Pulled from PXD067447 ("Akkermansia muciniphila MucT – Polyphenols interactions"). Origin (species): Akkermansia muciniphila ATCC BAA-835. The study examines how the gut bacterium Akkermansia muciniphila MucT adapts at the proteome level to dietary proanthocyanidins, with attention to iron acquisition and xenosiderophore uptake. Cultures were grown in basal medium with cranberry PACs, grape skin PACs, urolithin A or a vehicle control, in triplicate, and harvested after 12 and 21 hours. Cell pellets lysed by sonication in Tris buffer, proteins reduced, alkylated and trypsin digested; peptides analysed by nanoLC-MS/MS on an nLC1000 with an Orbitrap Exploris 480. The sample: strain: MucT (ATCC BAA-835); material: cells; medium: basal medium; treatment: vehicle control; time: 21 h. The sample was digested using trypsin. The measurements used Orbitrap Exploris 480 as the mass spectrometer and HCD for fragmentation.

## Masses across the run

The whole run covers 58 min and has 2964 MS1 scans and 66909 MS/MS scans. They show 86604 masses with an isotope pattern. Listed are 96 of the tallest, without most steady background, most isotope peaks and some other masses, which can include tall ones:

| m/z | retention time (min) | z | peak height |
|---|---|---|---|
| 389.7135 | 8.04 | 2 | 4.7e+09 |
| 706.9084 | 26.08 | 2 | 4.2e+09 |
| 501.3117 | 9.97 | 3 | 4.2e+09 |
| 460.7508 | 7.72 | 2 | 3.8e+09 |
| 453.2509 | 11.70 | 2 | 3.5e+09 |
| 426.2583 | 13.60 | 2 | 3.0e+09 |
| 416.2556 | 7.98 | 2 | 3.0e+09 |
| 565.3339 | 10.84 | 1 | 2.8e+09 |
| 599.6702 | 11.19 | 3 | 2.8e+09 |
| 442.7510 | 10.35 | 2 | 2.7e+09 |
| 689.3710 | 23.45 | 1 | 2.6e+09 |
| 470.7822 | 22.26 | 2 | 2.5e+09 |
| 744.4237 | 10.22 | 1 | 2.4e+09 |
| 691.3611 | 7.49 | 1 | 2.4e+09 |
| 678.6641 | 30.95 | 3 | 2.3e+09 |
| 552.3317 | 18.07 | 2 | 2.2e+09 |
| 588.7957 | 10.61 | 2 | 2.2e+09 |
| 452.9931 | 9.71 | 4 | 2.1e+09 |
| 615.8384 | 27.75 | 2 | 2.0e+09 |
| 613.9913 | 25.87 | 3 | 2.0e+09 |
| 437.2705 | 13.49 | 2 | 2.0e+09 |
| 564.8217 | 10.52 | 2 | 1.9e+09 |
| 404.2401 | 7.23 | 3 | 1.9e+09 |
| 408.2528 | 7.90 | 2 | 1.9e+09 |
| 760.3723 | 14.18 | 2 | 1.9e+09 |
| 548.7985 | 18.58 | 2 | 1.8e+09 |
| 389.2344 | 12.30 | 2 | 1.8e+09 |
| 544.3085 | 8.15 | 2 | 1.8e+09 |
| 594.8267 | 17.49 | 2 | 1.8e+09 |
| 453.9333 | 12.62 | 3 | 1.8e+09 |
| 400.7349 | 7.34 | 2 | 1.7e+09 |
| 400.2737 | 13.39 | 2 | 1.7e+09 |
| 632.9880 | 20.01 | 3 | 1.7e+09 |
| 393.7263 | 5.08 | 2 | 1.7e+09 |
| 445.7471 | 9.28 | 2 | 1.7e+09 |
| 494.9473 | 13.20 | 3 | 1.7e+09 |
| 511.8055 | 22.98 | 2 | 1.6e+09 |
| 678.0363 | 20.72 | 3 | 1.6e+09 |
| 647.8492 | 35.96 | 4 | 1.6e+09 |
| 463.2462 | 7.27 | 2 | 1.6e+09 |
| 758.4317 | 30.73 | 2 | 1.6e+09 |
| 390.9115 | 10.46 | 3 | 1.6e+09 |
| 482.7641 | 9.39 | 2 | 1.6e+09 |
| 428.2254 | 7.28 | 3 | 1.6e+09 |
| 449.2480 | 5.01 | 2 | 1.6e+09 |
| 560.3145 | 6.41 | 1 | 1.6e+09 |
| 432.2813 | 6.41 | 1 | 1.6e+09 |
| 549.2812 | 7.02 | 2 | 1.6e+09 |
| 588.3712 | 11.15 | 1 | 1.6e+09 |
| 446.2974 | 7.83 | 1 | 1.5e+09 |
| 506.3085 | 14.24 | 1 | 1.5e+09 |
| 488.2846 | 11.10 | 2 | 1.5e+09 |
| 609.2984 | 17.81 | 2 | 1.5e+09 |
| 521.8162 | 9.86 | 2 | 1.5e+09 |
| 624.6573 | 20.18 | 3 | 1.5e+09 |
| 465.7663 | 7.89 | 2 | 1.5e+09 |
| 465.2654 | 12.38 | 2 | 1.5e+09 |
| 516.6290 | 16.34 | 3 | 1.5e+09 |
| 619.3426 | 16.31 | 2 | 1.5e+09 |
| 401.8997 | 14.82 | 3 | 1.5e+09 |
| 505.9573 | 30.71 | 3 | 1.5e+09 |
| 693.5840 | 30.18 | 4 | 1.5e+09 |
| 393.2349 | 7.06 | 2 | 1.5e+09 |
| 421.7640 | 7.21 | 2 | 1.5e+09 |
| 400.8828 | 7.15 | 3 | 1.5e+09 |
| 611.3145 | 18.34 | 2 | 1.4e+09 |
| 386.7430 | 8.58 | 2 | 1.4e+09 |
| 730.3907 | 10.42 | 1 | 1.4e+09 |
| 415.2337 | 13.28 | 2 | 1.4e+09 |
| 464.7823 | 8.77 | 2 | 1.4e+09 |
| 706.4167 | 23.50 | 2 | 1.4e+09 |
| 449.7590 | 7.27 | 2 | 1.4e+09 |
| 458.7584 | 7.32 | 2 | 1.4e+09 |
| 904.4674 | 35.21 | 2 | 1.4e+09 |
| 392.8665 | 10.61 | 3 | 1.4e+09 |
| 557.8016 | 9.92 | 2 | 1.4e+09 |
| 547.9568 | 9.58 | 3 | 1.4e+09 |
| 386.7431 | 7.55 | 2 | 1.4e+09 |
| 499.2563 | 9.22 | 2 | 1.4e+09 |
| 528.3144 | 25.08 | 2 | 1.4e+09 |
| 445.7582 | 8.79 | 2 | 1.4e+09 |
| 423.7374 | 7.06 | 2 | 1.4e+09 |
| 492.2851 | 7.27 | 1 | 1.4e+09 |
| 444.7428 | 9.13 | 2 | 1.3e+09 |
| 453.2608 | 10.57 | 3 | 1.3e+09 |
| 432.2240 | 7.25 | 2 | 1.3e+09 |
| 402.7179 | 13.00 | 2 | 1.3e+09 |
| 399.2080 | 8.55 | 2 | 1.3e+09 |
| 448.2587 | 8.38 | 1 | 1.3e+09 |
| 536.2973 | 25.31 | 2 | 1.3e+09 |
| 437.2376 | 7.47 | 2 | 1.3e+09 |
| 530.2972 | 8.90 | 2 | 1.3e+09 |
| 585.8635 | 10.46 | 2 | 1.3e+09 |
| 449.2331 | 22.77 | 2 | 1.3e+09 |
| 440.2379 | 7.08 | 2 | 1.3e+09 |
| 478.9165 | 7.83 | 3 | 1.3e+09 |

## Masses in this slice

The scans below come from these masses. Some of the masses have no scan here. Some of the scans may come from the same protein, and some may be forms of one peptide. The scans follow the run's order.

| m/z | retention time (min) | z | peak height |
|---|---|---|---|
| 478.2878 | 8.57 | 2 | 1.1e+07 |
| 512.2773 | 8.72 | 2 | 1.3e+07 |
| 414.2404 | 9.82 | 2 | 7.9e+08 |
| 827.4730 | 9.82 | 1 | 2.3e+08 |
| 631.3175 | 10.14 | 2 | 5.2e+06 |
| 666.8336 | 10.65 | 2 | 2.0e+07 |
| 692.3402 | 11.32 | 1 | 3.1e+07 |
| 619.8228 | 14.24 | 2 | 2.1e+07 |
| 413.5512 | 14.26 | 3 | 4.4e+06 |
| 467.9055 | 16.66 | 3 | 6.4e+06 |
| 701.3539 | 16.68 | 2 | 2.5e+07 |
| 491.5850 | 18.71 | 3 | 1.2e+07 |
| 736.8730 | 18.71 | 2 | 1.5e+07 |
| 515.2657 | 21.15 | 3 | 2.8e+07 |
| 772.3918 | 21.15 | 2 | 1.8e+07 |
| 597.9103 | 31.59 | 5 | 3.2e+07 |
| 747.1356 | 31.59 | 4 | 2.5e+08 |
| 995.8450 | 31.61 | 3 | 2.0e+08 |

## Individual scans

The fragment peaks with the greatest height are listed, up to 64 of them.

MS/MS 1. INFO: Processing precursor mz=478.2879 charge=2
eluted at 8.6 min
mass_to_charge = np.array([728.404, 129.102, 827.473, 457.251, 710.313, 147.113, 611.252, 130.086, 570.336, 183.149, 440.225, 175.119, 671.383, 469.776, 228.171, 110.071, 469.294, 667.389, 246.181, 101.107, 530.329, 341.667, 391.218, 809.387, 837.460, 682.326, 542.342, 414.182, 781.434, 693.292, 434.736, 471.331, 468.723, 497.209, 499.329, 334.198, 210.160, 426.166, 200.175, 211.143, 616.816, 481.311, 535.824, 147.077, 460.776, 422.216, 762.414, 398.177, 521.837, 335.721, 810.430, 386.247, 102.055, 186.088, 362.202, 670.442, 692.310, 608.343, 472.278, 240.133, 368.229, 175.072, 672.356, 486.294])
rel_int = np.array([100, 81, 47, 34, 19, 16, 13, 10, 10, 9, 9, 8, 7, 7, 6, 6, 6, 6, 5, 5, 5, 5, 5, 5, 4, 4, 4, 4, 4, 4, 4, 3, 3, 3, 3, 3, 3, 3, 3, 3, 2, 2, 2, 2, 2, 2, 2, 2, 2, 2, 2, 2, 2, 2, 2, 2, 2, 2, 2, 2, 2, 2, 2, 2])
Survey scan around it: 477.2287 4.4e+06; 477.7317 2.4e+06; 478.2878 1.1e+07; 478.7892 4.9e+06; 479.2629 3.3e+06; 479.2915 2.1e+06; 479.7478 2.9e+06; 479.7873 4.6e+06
Rank 1: KVGTIPANR 99%
From: Small ribosomal subunit protein bS20 (rpsT, B2UM23)
Fragment ions:
a1: 101.107
y1: 175.119
int. AN: 186.088
a2: 200.175
b2-H2O: 210.160
b2-NH3: 211.143
b2: 228.171
b4-H2O: 368.229
y4-NH3: 440.225
y4: 457.251
precursor-NH3++: 469.776
a5: 471.331
b5-H2O: 481.311
b5: 499.329
y5: 570.336
y6: 671.383
y7: 728.404
y8: 827.473

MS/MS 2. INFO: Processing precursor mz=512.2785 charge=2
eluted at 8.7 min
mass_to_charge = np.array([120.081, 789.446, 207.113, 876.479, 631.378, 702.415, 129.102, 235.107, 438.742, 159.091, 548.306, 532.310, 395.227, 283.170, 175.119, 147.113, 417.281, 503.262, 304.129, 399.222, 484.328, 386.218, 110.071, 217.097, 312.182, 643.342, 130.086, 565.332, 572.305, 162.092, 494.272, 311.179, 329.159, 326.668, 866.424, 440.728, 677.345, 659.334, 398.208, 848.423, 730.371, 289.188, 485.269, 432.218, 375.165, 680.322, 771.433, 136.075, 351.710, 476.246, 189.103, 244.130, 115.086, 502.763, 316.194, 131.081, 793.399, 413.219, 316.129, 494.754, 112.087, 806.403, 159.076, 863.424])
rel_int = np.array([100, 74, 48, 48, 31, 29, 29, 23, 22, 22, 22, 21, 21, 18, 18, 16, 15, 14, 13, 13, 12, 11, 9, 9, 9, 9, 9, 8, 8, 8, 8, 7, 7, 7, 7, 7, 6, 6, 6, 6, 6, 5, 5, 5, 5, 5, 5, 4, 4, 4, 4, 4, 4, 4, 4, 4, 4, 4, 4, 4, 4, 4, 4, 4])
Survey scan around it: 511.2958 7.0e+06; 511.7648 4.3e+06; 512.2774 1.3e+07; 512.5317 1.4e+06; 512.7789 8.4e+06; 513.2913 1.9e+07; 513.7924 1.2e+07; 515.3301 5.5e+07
Rank 1: FSSAVDKAAK 99%
From: Small ribosomal subunit protein bS20 (rpsT, B2UM23)
Fragment ions:
immonium F: 120.081
y1-H2O: 129.102
y1-NH3: 130.086
int. SA-CO: 131.081
y1: 147.113
int. SA: 159.076
a2: 207.113
b2-H2O: 217.097
b2: 235.107
int. DK: 244.130
y3: 289.188
b3-H2O: 304.129
y6++: 316.194
y7++: 351.710
b4-H2O: 375.165
y8-H2O++: 386.218
y8++: 395.227
y4: 417.281
y9++: 438.742
y5: 532.310
y6: 631.378
y7: 702.415
y8-H2O: 771.433
y8: 789.446
b8: 806.403
y9: 876.479

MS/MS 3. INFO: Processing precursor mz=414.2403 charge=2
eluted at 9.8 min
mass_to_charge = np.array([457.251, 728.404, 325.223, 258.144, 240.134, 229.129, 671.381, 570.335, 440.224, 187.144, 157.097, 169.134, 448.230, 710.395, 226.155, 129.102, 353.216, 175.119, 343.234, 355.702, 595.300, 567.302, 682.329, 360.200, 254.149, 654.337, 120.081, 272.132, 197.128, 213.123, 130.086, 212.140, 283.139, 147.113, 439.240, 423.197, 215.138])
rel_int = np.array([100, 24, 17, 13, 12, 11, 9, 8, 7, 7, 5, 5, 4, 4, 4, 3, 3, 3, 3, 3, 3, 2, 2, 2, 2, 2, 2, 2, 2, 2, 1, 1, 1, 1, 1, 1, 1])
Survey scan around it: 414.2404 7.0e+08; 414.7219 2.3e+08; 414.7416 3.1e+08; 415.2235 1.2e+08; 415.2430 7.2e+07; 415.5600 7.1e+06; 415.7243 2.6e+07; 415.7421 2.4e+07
Relative to scan 1, this peptide measures about 128.10 Da lighter. Recurring here: scan 1's y1, y4, y5, y6 and y7.
Rank 1: VGTIPANR 99%
From: Small ribosomal subunit protein bS20 (rpsT, B2UM23)
Fragment ions:
a2: 129.102
b2: 157.097
y1: 175.119
int. TI-CO: 187.144
int. TI-H2O: 197.128
int. TI: 215.138
y4++: 229.129
b3-H2O: 240.134
b3: 258.144
y2-NH3: 272.132
int. PAN: 283.139
b4-H2O: 353.216
y7-H2O++: 355.702
y3: 360.200
y4-H2O: 439.240
y4-NH3: 440.224
y4: 457.251
y5: 570.335
y6: 671.381
y7-H2O: 710.395
y7: 728.404

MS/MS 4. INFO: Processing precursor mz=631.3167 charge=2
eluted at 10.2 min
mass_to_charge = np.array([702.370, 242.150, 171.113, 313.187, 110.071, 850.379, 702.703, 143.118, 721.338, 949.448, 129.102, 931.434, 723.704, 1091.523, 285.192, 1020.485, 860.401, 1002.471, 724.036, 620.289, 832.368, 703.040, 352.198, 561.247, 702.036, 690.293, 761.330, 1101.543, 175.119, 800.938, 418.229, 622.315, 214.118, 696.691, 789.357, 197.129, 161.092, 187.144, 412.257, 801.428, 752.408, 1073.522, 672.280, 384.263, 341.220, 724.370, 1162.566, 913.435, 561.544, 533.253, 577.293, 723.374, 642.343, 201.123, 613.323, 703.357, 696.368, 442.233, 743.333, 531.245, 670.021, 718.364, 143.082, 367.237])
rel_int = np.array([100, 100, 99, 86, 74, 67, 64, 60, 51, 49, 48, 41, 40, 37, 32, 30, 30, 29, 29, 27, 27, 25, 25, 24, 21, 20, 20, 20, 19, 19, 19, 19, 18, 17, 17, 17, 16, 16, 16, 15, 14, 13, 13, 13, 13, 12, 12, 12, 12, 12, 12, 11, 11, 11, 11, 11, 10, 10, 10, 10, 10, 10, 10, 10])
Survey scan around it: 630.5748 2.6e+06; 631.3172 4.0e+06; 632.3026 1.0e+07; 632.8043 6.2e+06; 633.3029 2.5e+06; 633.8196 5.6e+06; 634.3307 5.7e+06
Rank 1: VAAAVETSDKEAA 99%
From: Small ribosomal subunit protein bS20 (rpsT, B2UM23)
Fragment ions:
y2-H2O: 143.082
a2: 143.118
y2: 161.092
b2: 171.113
int. AAA: 214.118
b3: 242.150
a4: 285.192
b4: 313.187
a5: 384.263
b5: 412.257
y4: 418.229
y5: 533.253
y6: 620.289
precursor-H2O++: 622.315
b7: 642.343
y7: 721.338
y8-H2O: 832.368
y8: 850.379
y9-H2O: 931.434
y9: 949.448
y10-H2O: 1002.471
y10: 1020.485
y11: 1091.523
b11: 1101.543
y12: 1162.566

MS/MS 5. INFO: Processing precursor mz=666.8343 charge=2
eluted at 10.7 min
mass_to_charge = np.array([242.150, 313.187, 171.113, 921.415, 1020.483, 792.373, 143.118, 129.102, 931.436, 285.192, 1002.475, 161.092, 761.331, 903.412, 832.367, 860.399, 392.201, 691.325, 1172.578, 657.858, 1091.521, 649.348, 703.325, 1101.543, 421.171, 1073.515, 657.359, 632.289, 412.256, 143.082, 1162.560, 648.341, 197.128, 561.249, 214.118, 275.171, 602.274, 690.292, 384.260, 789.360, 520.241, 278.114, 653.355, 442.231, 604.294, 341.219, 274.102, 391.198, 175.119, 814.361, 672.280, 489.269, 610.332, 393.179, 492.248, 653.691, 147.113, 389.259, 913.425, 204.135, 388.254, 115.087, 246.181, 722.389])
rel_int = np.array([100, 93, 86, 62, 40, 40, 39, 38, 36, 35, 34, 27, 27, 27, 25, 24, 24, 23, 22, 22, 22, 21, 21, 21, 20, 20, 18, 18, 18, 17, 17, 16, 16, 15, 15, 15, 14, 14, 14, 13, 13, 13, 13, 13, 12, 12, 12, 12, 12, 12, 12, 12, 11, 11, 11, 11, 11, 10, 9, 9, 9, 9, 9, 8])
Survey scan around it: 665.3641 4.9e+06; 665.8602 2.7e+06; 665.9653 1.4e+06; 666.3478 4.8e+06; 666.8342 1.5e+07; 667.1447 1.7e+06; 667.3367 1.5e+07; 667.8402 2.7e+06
Compared with scan 4, this peptide measures about 71.04 Da heavier. The peaks in common include that scan's b2, b3, b4, b5, b11 and y2. Moved by the same mass: that scan's y4 to 489.269 (y5 here), y5 to 604.294 (y6 here), y6 to 691.325 (y7 here), y7 to 792.373 (y8 here), y8 to 921.415 (y9 here).
Rank 1: VAAAVETSDKEAAA 99%
From: Small ribosomal subunit protein bS20 (rpsT, B2UM23)
Fragment ions:
y2-H2O: 143.082
a2: 143.118
y2: 161.092
b2: 171.113
y3-H2O: 214.118
b3: 242.150
a4: 285.192
b4: 313.187
a5: 384.260
b5: 412.256
y5: 489.269
y6: 604.294
y7: 691.325
y8: 792.373
y9-H2O: 903.412
y9: 921.415
y10-H2O: 1002.475
y10: 1020.483
y11-H2O: 1073.515
y11: 1091.521
b11: 1101.543
y12: 1162.560
b12: 1172.578

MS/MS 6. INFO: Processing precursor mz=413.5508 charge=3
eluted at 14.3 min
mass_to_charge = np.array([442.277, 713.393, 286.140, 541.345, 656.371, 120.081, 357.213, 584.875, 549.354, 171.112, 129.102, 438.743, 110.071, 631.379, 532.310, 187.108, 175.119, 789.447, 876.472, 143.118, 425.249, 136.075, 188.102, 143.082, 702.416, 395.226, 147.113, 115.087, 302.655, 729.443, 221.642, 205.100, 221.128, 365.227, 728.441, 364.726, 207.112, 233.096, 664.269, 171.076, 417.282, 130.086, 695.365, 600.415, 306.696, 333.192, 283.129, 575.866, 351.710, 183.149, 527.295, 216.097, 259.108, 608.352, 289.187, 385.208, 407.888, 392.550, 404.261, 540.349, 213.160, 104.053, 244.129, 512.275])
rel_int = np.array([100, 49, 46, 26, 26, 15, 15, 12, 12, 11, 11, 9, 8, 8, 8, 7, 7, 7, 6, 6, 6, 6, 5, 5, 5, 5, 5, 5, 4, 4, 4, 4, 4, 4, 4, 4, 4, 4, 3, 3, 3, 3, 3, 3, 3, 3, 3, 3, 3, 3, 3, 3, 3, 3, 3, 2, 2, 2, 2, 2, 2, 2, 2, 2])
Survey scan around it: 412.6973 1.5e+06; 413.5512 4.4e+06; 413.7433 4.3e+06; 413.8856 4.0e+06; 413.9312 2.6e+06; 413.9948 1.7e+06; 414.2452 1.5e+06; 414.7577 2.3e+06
Relative to scan 2, this peptide measures about 215.09 Da heavier. Recurring here: scan 2's y5, y6, y7, y7++, y8, y8++, y9 and y9++.
Rank 1: NTFSSAVDKAAK 99%
From: Small ribosomal subunit protein bS20 (rpsT, B2UM23)
Fragment ions:
immonium F: 120.081
y1-H2O: 129.102
y1-NH3: 130.086
y1: 147.113
a2: 188.102
b2: 216.097
y3: 289.187
y7++: 351.710
y8++: 395.226
y4: 417.282
y9++: 438.743
y10++: 512.275
y5: 532.310
y6: 631.379
y7: 702.416
y8: 789.447
y9: 876.472

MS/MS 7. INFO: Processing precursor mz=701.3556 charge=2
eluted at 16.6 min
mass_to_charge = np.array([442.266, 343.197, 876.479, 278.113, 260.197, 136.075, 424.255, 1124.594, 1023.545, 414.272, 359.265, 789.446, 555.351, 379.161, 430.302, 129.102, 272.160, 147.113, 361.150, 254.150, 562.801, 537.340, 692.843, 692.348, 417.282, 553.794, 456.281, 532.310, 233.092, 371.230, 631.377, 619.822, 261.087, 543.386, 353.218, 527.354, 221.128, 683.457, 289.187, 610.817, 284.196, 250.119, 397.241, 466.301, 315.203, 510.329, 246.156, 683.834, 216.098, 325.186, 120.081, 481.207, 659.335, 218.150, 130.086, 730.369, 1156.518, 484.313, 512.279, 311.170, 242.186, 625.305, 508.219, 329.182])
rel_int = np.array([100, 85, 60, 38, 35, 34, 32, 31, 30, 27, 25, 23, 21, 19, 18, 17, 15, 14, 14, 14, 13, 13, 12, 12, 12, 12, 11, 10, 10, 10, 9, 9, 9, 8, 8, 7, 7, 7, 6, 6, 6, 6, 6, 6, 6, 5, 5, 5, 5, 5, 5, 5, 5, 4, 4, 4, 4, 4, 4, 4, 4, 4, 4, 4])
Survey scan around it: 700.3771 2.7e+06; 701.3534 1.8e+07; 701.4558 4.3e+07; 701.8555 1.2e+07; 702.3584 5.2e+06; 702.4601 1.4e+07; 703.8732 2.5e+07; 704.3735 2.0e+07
Relative to scan 6, this peptide measures about 163.07 Da heavier. The peaks in common include scan 6's y1, y3, y4, y5, y6, y8, y9 and y10++. Shifted by that mass: scan 6's b2 to 379.161 (b3 here).
Rank 1: YNTFSSAVDKAAK 99%
From: Small ribosomal subunit protein bS20 (rpsT, B2UM23)
Fragment ions:
immonium F: 120.081
y1-H2O: 129.102
y1-NH3: 130.086
immonium Y: 136.075
y1: 147.113
int. NT: 216.098
y2: 218.150
a2: 250.119
b2-NH3: 261.087
y3-NH3: 272.160
b2: 278.113
y3: 289.187
y7-NH3++: 343.197
b3-H2O: 361.150
b3: 379.161
y4: 417.282
b4-H2O: 508.219
y10++: 512.279
y5: 532.310
y11-H2O++: 553.794
y11++: 562.801
y12-H2O++: 610.817
y12++: 619.822
y6: 631.377
precursor-H2O++: 692.348
precursor-NH3++: 692.843
y8: 789.446
y9: 876.479
y10: 1023.545
y11: 1124.594

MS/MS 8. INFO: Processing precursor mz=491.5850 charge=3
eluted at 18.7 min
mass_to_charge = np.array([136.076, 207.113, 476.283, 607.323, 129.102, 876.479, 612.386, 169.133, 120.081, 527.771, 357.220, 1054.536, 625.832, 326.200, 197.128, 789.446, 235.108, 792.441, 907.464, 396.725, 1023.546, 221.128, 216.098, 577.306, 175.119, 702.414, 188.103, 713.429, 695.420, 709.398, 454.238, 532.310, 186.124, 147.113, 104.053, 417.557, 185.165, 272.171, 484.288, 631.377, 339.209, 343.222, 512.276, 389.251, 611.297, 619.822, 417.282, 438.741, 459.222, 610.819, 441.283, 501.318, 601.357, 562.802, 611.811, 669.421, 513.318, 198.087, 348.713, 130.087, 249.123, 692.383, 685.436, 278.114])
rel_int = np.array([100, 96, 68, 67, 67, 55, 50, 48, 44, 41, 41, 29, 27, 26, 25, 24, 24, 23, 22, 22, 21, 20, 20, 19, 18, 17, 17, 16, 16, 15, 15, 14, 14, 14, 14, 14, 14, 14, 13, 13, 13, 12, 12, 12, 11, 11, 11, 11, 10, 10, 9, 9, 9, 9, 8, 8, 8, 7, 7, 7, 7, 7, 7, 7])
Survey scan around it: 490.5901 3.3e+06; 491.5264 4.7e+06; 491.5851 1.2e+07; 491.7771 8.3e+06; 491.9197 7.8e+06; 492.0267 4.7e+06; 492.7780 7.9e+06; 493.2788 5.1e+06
Against scan 7, the neutral mass is about 71.04 Da heavier. Recurring here: that scan's y5, y6, y8, y9, y10, y10++, y11++ and y12++.
Rank 1: AYNTFSSAVDKAAK 99%
From: Small ribosomal subunit protein bS20 (rpsT, B2UM23)
Fragment ions:
immonium F: 120.081
y1-H2O: 129.102
y1-NH3: 130.087
immonium Y: 136.076
y1: 147.113
a2: 207.113
b2: 235.108
y4: 417.282
y9++: 438.741
y10++: 512.276
y5: 532.310
y11++: 562.802
y12-H2O++: 610.819
y12++: 619.822
y6: 631.377
y7: 702.414
y8: 789.446
y9: 876.479
y10: 1023.546

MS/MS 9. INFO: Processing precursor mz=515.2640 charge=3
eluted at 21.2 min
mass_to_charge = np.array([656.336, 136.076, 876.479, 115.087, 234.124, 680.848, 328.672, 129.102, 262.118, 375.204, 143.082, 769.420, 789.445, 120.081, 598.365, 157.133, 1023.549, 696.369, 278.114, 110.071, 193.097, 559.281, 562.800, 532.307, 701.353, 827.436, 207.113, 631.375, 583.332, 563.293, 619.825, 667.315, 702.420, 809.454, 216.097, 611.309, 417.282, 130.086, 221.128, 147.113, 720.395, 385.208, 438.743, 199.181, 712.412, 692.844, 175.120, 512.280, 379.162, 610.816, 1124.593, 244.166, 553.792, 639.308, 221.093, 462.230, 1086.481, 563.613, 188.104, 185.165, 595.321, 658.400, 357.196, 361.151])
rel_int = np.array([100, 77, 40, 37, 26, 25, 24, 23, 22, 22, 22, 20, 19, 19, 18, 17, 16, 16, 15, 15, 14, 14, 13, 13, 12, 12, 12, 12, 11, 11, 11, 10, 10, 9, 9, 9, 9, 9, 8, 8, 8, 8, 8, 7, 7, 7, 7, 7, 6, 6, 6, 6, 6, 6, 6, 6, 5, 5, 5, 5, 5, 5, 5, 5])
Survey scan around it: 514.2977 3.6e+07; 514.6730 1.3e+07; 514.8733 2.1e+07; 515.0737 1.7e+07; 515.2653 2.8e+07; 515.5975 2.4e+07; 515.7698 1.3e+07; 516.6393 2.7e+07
Against scan 8, this peptide measures about 71.04 Da heavier. Shared peaks include that scan's y7, y8, y9, y9++, y10, y10++, y11++ and y12++.
Rank 1: AAYNTFSSAVDKAAK 99%
From: Small ribosomal subunit protein bS20 (rpsT, B2UM23)
Fragment ions:
a2: 115.087
immonium F: 120.081
y1-H2O: 129.102
y1-NH3: 130.086
immonium Y: 136.076
b2: 143.082
y1: 147.113
int. NT-CO: 188.104
int. NT: 216.097
int. YN: 278.114
int. YNT-H2O: 361.151
int. YNT: 379.162
y4: 417.282
y9++: 438.743
y10++: 512.280
y5: 532.307
y11-H2O++: 553.792
y11++: 562.800
y12-H2O++: 610.816
y12-NH3++: 611.309
y12++: 619.825
y6: 631.375
y13-NH3++: 692.844
y13++: 701.353
y7: 702.420
y8: 789.445
y9: 876.479
y10: 1023.549
y11: 1124.593

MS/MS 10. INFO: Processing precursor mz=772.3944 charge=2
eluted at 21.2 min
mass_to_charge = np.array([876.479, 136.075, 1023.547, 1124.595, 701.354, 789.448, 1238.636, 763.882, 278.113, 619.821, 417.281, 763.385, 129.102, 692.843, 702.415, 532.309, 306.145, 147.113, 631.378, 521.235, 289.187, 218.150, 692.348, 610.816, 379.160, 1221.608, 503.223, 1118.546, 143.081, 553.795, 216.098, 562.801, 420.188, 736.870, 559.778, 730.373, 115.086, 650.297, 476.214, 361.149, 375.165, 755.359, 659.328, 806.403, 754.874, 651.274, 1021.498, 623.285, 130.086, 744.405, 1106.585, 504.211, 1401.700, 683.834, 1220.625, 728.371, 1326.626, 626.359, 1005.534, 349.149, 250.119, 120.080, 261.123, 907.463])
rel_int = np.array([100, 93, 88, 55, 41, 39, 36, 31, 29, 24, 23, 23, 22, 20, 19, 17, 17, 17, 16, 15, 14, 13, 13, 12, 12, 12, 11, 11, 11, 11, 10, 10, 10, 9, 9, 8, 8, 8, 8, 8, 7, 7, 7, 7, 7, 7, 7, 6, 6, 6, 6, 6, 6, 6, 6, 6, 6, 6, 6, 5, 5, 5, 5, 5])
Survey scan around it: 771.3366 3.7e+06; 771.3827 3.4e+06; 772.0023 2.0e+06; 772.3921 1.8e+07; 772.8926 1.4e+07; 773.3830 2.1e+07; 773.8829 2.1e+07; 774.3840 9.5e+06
The same neutral mass as scan 9, at another charge and at about the same time. Recurring here: that scan's y7, y8, y9, y10, y11, y11++, y12++ and y13++.
Rank 1: AAYNTFSSAVDKAAK 99%
From: Small ribosomal subunit protein bS20 (rpsT, B2UM23)
Fragment ions:
a2: 115.086
immonium F: 120.080
y1-H2O: 129.102
y1-NH3: 130.086
immonium Y: 136.075
b2: 143.081
y1: 147.113
int. NT: 216.098
y2: 218.150
int. YN-CO: 250.119
int. YN: 278.113
y3: 289.187
b3: 306.145
int. AYN: 349.149
int. YNT-H2O: 361.149
int. YNT: 379.160
y4: 417.281
b4: 420.188
b5-H2O: 503.223
b5-NH3: 504.211
b5: 521.235
y5: 532.309
y11-H2O++: 553.795
y11++: 562.801
y12-H2O++: 610.816
y12++: 619.821
y6: 631.378
b6-H2O: 650.297
b6-NH3: 651.274
y13-H2O++: 692.348
y13-NH3++: 692.843
y13++: 701.354
y7: 702.415
y14++: 736.870
precursor-H2O++: 763.385
precursor-NH3++: 763.882
y8: 789.448
y9: 876.479
y10-H2O: 1005.534
y10: 1023.547
y11-H2O: 1106.585
y11: 1124.595
y12-H2O: 1220.625
y12-NH3: 1221.608
y12: 1238.636
b13: 1326.626
y13: 1401.700

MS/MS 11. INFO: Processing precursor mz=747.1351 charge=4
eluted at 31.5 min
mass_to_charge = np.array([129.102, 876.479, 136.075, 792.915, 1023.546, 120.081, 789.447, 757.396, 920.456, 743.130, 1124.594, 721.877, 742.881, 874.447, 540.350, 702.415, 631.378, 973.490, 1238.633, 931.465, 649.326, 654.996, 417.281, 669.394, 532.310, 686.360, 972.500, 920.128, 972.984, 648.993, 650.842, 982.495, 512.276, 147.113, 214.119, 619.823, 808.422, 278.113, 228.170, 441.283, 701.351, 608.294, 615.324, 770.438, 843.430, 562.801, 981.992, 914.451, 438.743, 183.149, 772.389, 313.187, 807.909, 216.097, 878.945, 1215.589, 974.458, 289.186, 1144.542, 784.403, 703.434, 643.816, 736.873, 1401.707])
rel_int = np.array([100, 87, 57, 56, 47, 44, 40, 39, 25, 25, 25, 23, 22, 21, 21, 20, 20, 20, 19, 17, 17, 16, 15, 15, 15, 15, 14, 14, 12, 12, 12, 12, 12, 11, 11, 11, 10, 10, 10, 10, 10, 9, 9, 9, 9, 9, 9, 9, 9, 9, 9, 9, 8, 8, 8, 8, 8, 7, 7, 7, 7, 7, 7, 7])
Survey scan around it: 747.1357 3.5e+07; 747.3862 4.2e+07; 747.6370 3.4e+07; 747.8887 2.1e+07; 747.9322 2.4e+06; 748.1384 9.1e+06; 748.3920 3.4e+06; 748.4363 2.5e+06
Relative to scan 10, this peptide measures about 1441.74 Da heavier. Shared peaks include scan 10's y10, y11, y11++, y12, y12++, y13, y13++ and y14++.
Rank 1: KVAAAVETSDKEAAAAAYNTFSSAVDKAAK 99%
From: Small ribosomal subunit protein bS20 (rpsT, B2UM23)
Fragment ions:
immonium F: 120.081
y1-H2O: 129.102
immonium Y: 136.075
y1: 147.113
int. AAA: 214.119
int. NT: 216.097
b2: 228.170
int. YN: 278.113
y3: 289.186
int. VAAA: 313.187
y4: 417.281
y9++: 438.743
b5: 441.283
y10++: 512.276
y5: 532.310
b6: 540.350
y11++: 562.801
b12++: 615.324
y12++: 619.823
y6: 631.378
b13++: 650.842
b20+++: 654.996
b7: 669.394
b14++: 686.360
y13++: 701.351
y7: 702.415
b15++: 721.877
y14++: 736.873
precursor-NH3++++: 742.881
precursor-NH3++++ isotope: 743.130
b16++: 757.396
b8: 770.438
y15++: 772.389
b17-NH3++: 784.403
y8: 789.447
b17++: 792.915
y16++: 807.909
y17++: 843.430
b18++: 874.447
y9: 876.479
y18++: 878.945
y28+++: 920.128
y28+++ isotope: 920.456
b19++: 931.465
b10: 972.500
b20-H2O++: 972.984
b20-H2O++ isotope: 973.490
b20++: 981.992
b20++ isotope: 982.495
y10: 1023.546
y11: 1124.594
y12: 1238.633
y13: 1401.707

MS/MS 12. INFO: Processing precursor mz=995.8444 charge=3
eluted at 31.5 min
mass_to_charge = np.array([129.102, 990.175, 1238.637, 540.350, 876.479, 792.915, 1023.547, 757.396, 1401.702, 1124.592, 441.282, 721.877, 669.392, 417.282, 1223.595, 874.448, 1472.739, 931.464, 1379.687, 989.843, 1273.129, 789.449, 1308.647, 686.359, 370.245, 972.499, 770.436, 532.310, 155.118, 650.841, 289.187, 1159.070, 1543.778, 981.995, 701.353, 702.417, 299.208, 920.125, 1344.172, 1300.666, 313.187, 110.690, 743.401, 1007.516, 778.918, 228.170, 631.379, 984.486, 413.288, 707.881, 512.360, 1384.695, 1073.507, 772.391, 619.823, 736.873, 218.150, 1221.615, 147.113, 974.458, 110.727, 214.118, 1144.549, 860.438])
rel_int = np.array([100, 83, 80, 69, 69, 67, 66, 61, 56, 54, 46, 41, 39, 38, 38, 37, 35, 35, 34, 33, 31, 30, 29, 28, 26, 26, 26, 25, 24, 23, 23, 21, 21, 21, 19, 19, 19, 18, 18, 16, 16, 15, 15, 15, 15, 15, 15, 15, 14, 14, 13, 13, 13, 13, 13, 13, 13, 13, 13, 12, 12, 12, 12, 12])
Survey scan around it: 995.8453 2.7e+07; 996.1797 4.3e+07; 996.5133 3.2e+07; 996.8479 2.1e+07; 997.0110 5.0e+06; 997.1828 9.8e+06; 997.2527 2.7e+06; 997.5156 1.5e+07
Same neutral mass as scan 11, at another charge and at about the same time. The peaks in common include scan 11's y11, y12, y12++, y13, y13++, y14++, y15++ and y28+++.
Rank 1: KVAAAVETSDKEAAAAAYNTFSSAVDKAAK 99%
From: Small ribosomal subunit protein bS20 (rpsT, B2UM23)
Fragment ions:
y1-H2O: 129.102
y1: 147.113
int. AAA: 214.118
y2: 218.150
b2: 228.170
y3: 289.187
b3: 299.208
int. VAAA: 313.187
b4: 370.245
a5: 413.288
y4: 417.282
b5: 441.282
y5: 532.310
b6: 540.350
y12++: 619.823
y6: 631.379
b13++: 650.841
b7: 669.392
b14++: 686.359
y13++: 701.353
y7: 702.417
b15++: 721.877
y14++: 736.873
b16++: 757.396
b8: 770.436
y15++: 772.391
y8: 789.449
b17++: 792.915
b18++: 874.448
y9: 876.479
y28+++: 920.125
b19++: 931.464
b10: 972.499
b20++: 981.995
precursor-H2O+++: 989.843
precursor-NH3+++: 990.175
y20++: 1007.516
y10: 1023.547
y11: 1124.592
y23++: 1159.070
y12-NH3: 1221.615
y24++: 1223.595
y12: 1238.637
y25++: 1273.129
b13: 1300.666
y26++: 1308.647
y27++: 1344.172
y28++: 1379.687
b28++: 1384.695
y13: 1401.702
y14: 1472.739
y15: 1543.778

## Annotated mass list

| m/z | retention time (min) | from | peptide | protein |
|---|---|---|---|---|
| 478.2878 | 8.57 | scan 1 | KVGTIPANR | rpsT |
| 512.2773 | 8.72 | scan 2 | FSSAVDKAAK | rpsT |
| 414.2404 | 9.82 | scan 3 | VGTIPANR | rpsT |
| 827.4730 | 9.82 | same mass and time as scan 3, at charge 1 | VGTIPANR | rpsT |
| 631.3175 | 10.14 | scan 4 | VAAAVETSDKEAA | rpsT |
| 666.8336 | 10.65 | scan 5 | VAAAVETSDKEAAA | rpsT |
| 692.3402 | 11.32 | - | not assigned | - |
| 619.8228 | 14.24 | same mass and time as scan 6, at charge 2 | NTFSSAVDKAAK | rpsT |
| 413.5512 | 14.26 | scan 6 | NTFSSAVDKAAK | rpsT |
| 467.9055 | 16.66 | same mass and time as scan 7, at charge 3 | YNTFSSAVDKAAK | rpsT |
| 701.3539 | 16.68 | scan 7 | YNTFSSAVDKAAK | rpsT |
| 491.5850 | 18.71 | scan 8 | AYNTFSSAVDKAAK | rpsT |
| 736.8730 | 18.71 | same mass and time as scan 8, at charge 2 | AYNTFSSAVDKAAK | rpsT |
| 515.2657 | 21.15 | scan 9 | AAYNTFSSAVDKAAK | rpsT |
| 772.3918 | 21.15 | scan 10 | AAYNTFSSAVDKAAK | rpsT |
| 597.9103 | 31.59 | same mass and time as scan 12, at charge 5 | KVAAAVETSDKEAAAAAYNTFSSAVDKAAK | rpsT |
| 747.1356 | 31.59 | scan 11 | KVAAAVETSDKEAAAAAYNTFSSAVDKAAK | rpsT |
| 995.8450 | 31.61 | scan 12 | KVAAAVETSDKEAAAAAYNTFSSAVDKAAK | rpsT |

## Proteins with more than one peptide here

- Scans 1, 2, 3, 4, 5, 6, 7, 8, 9, 10, 11 and 12: 10 peptides of Small ribosomal subunit protein bS20 (rpsT, B2UM23). These scans cover residues 34-71 of its 87 residues.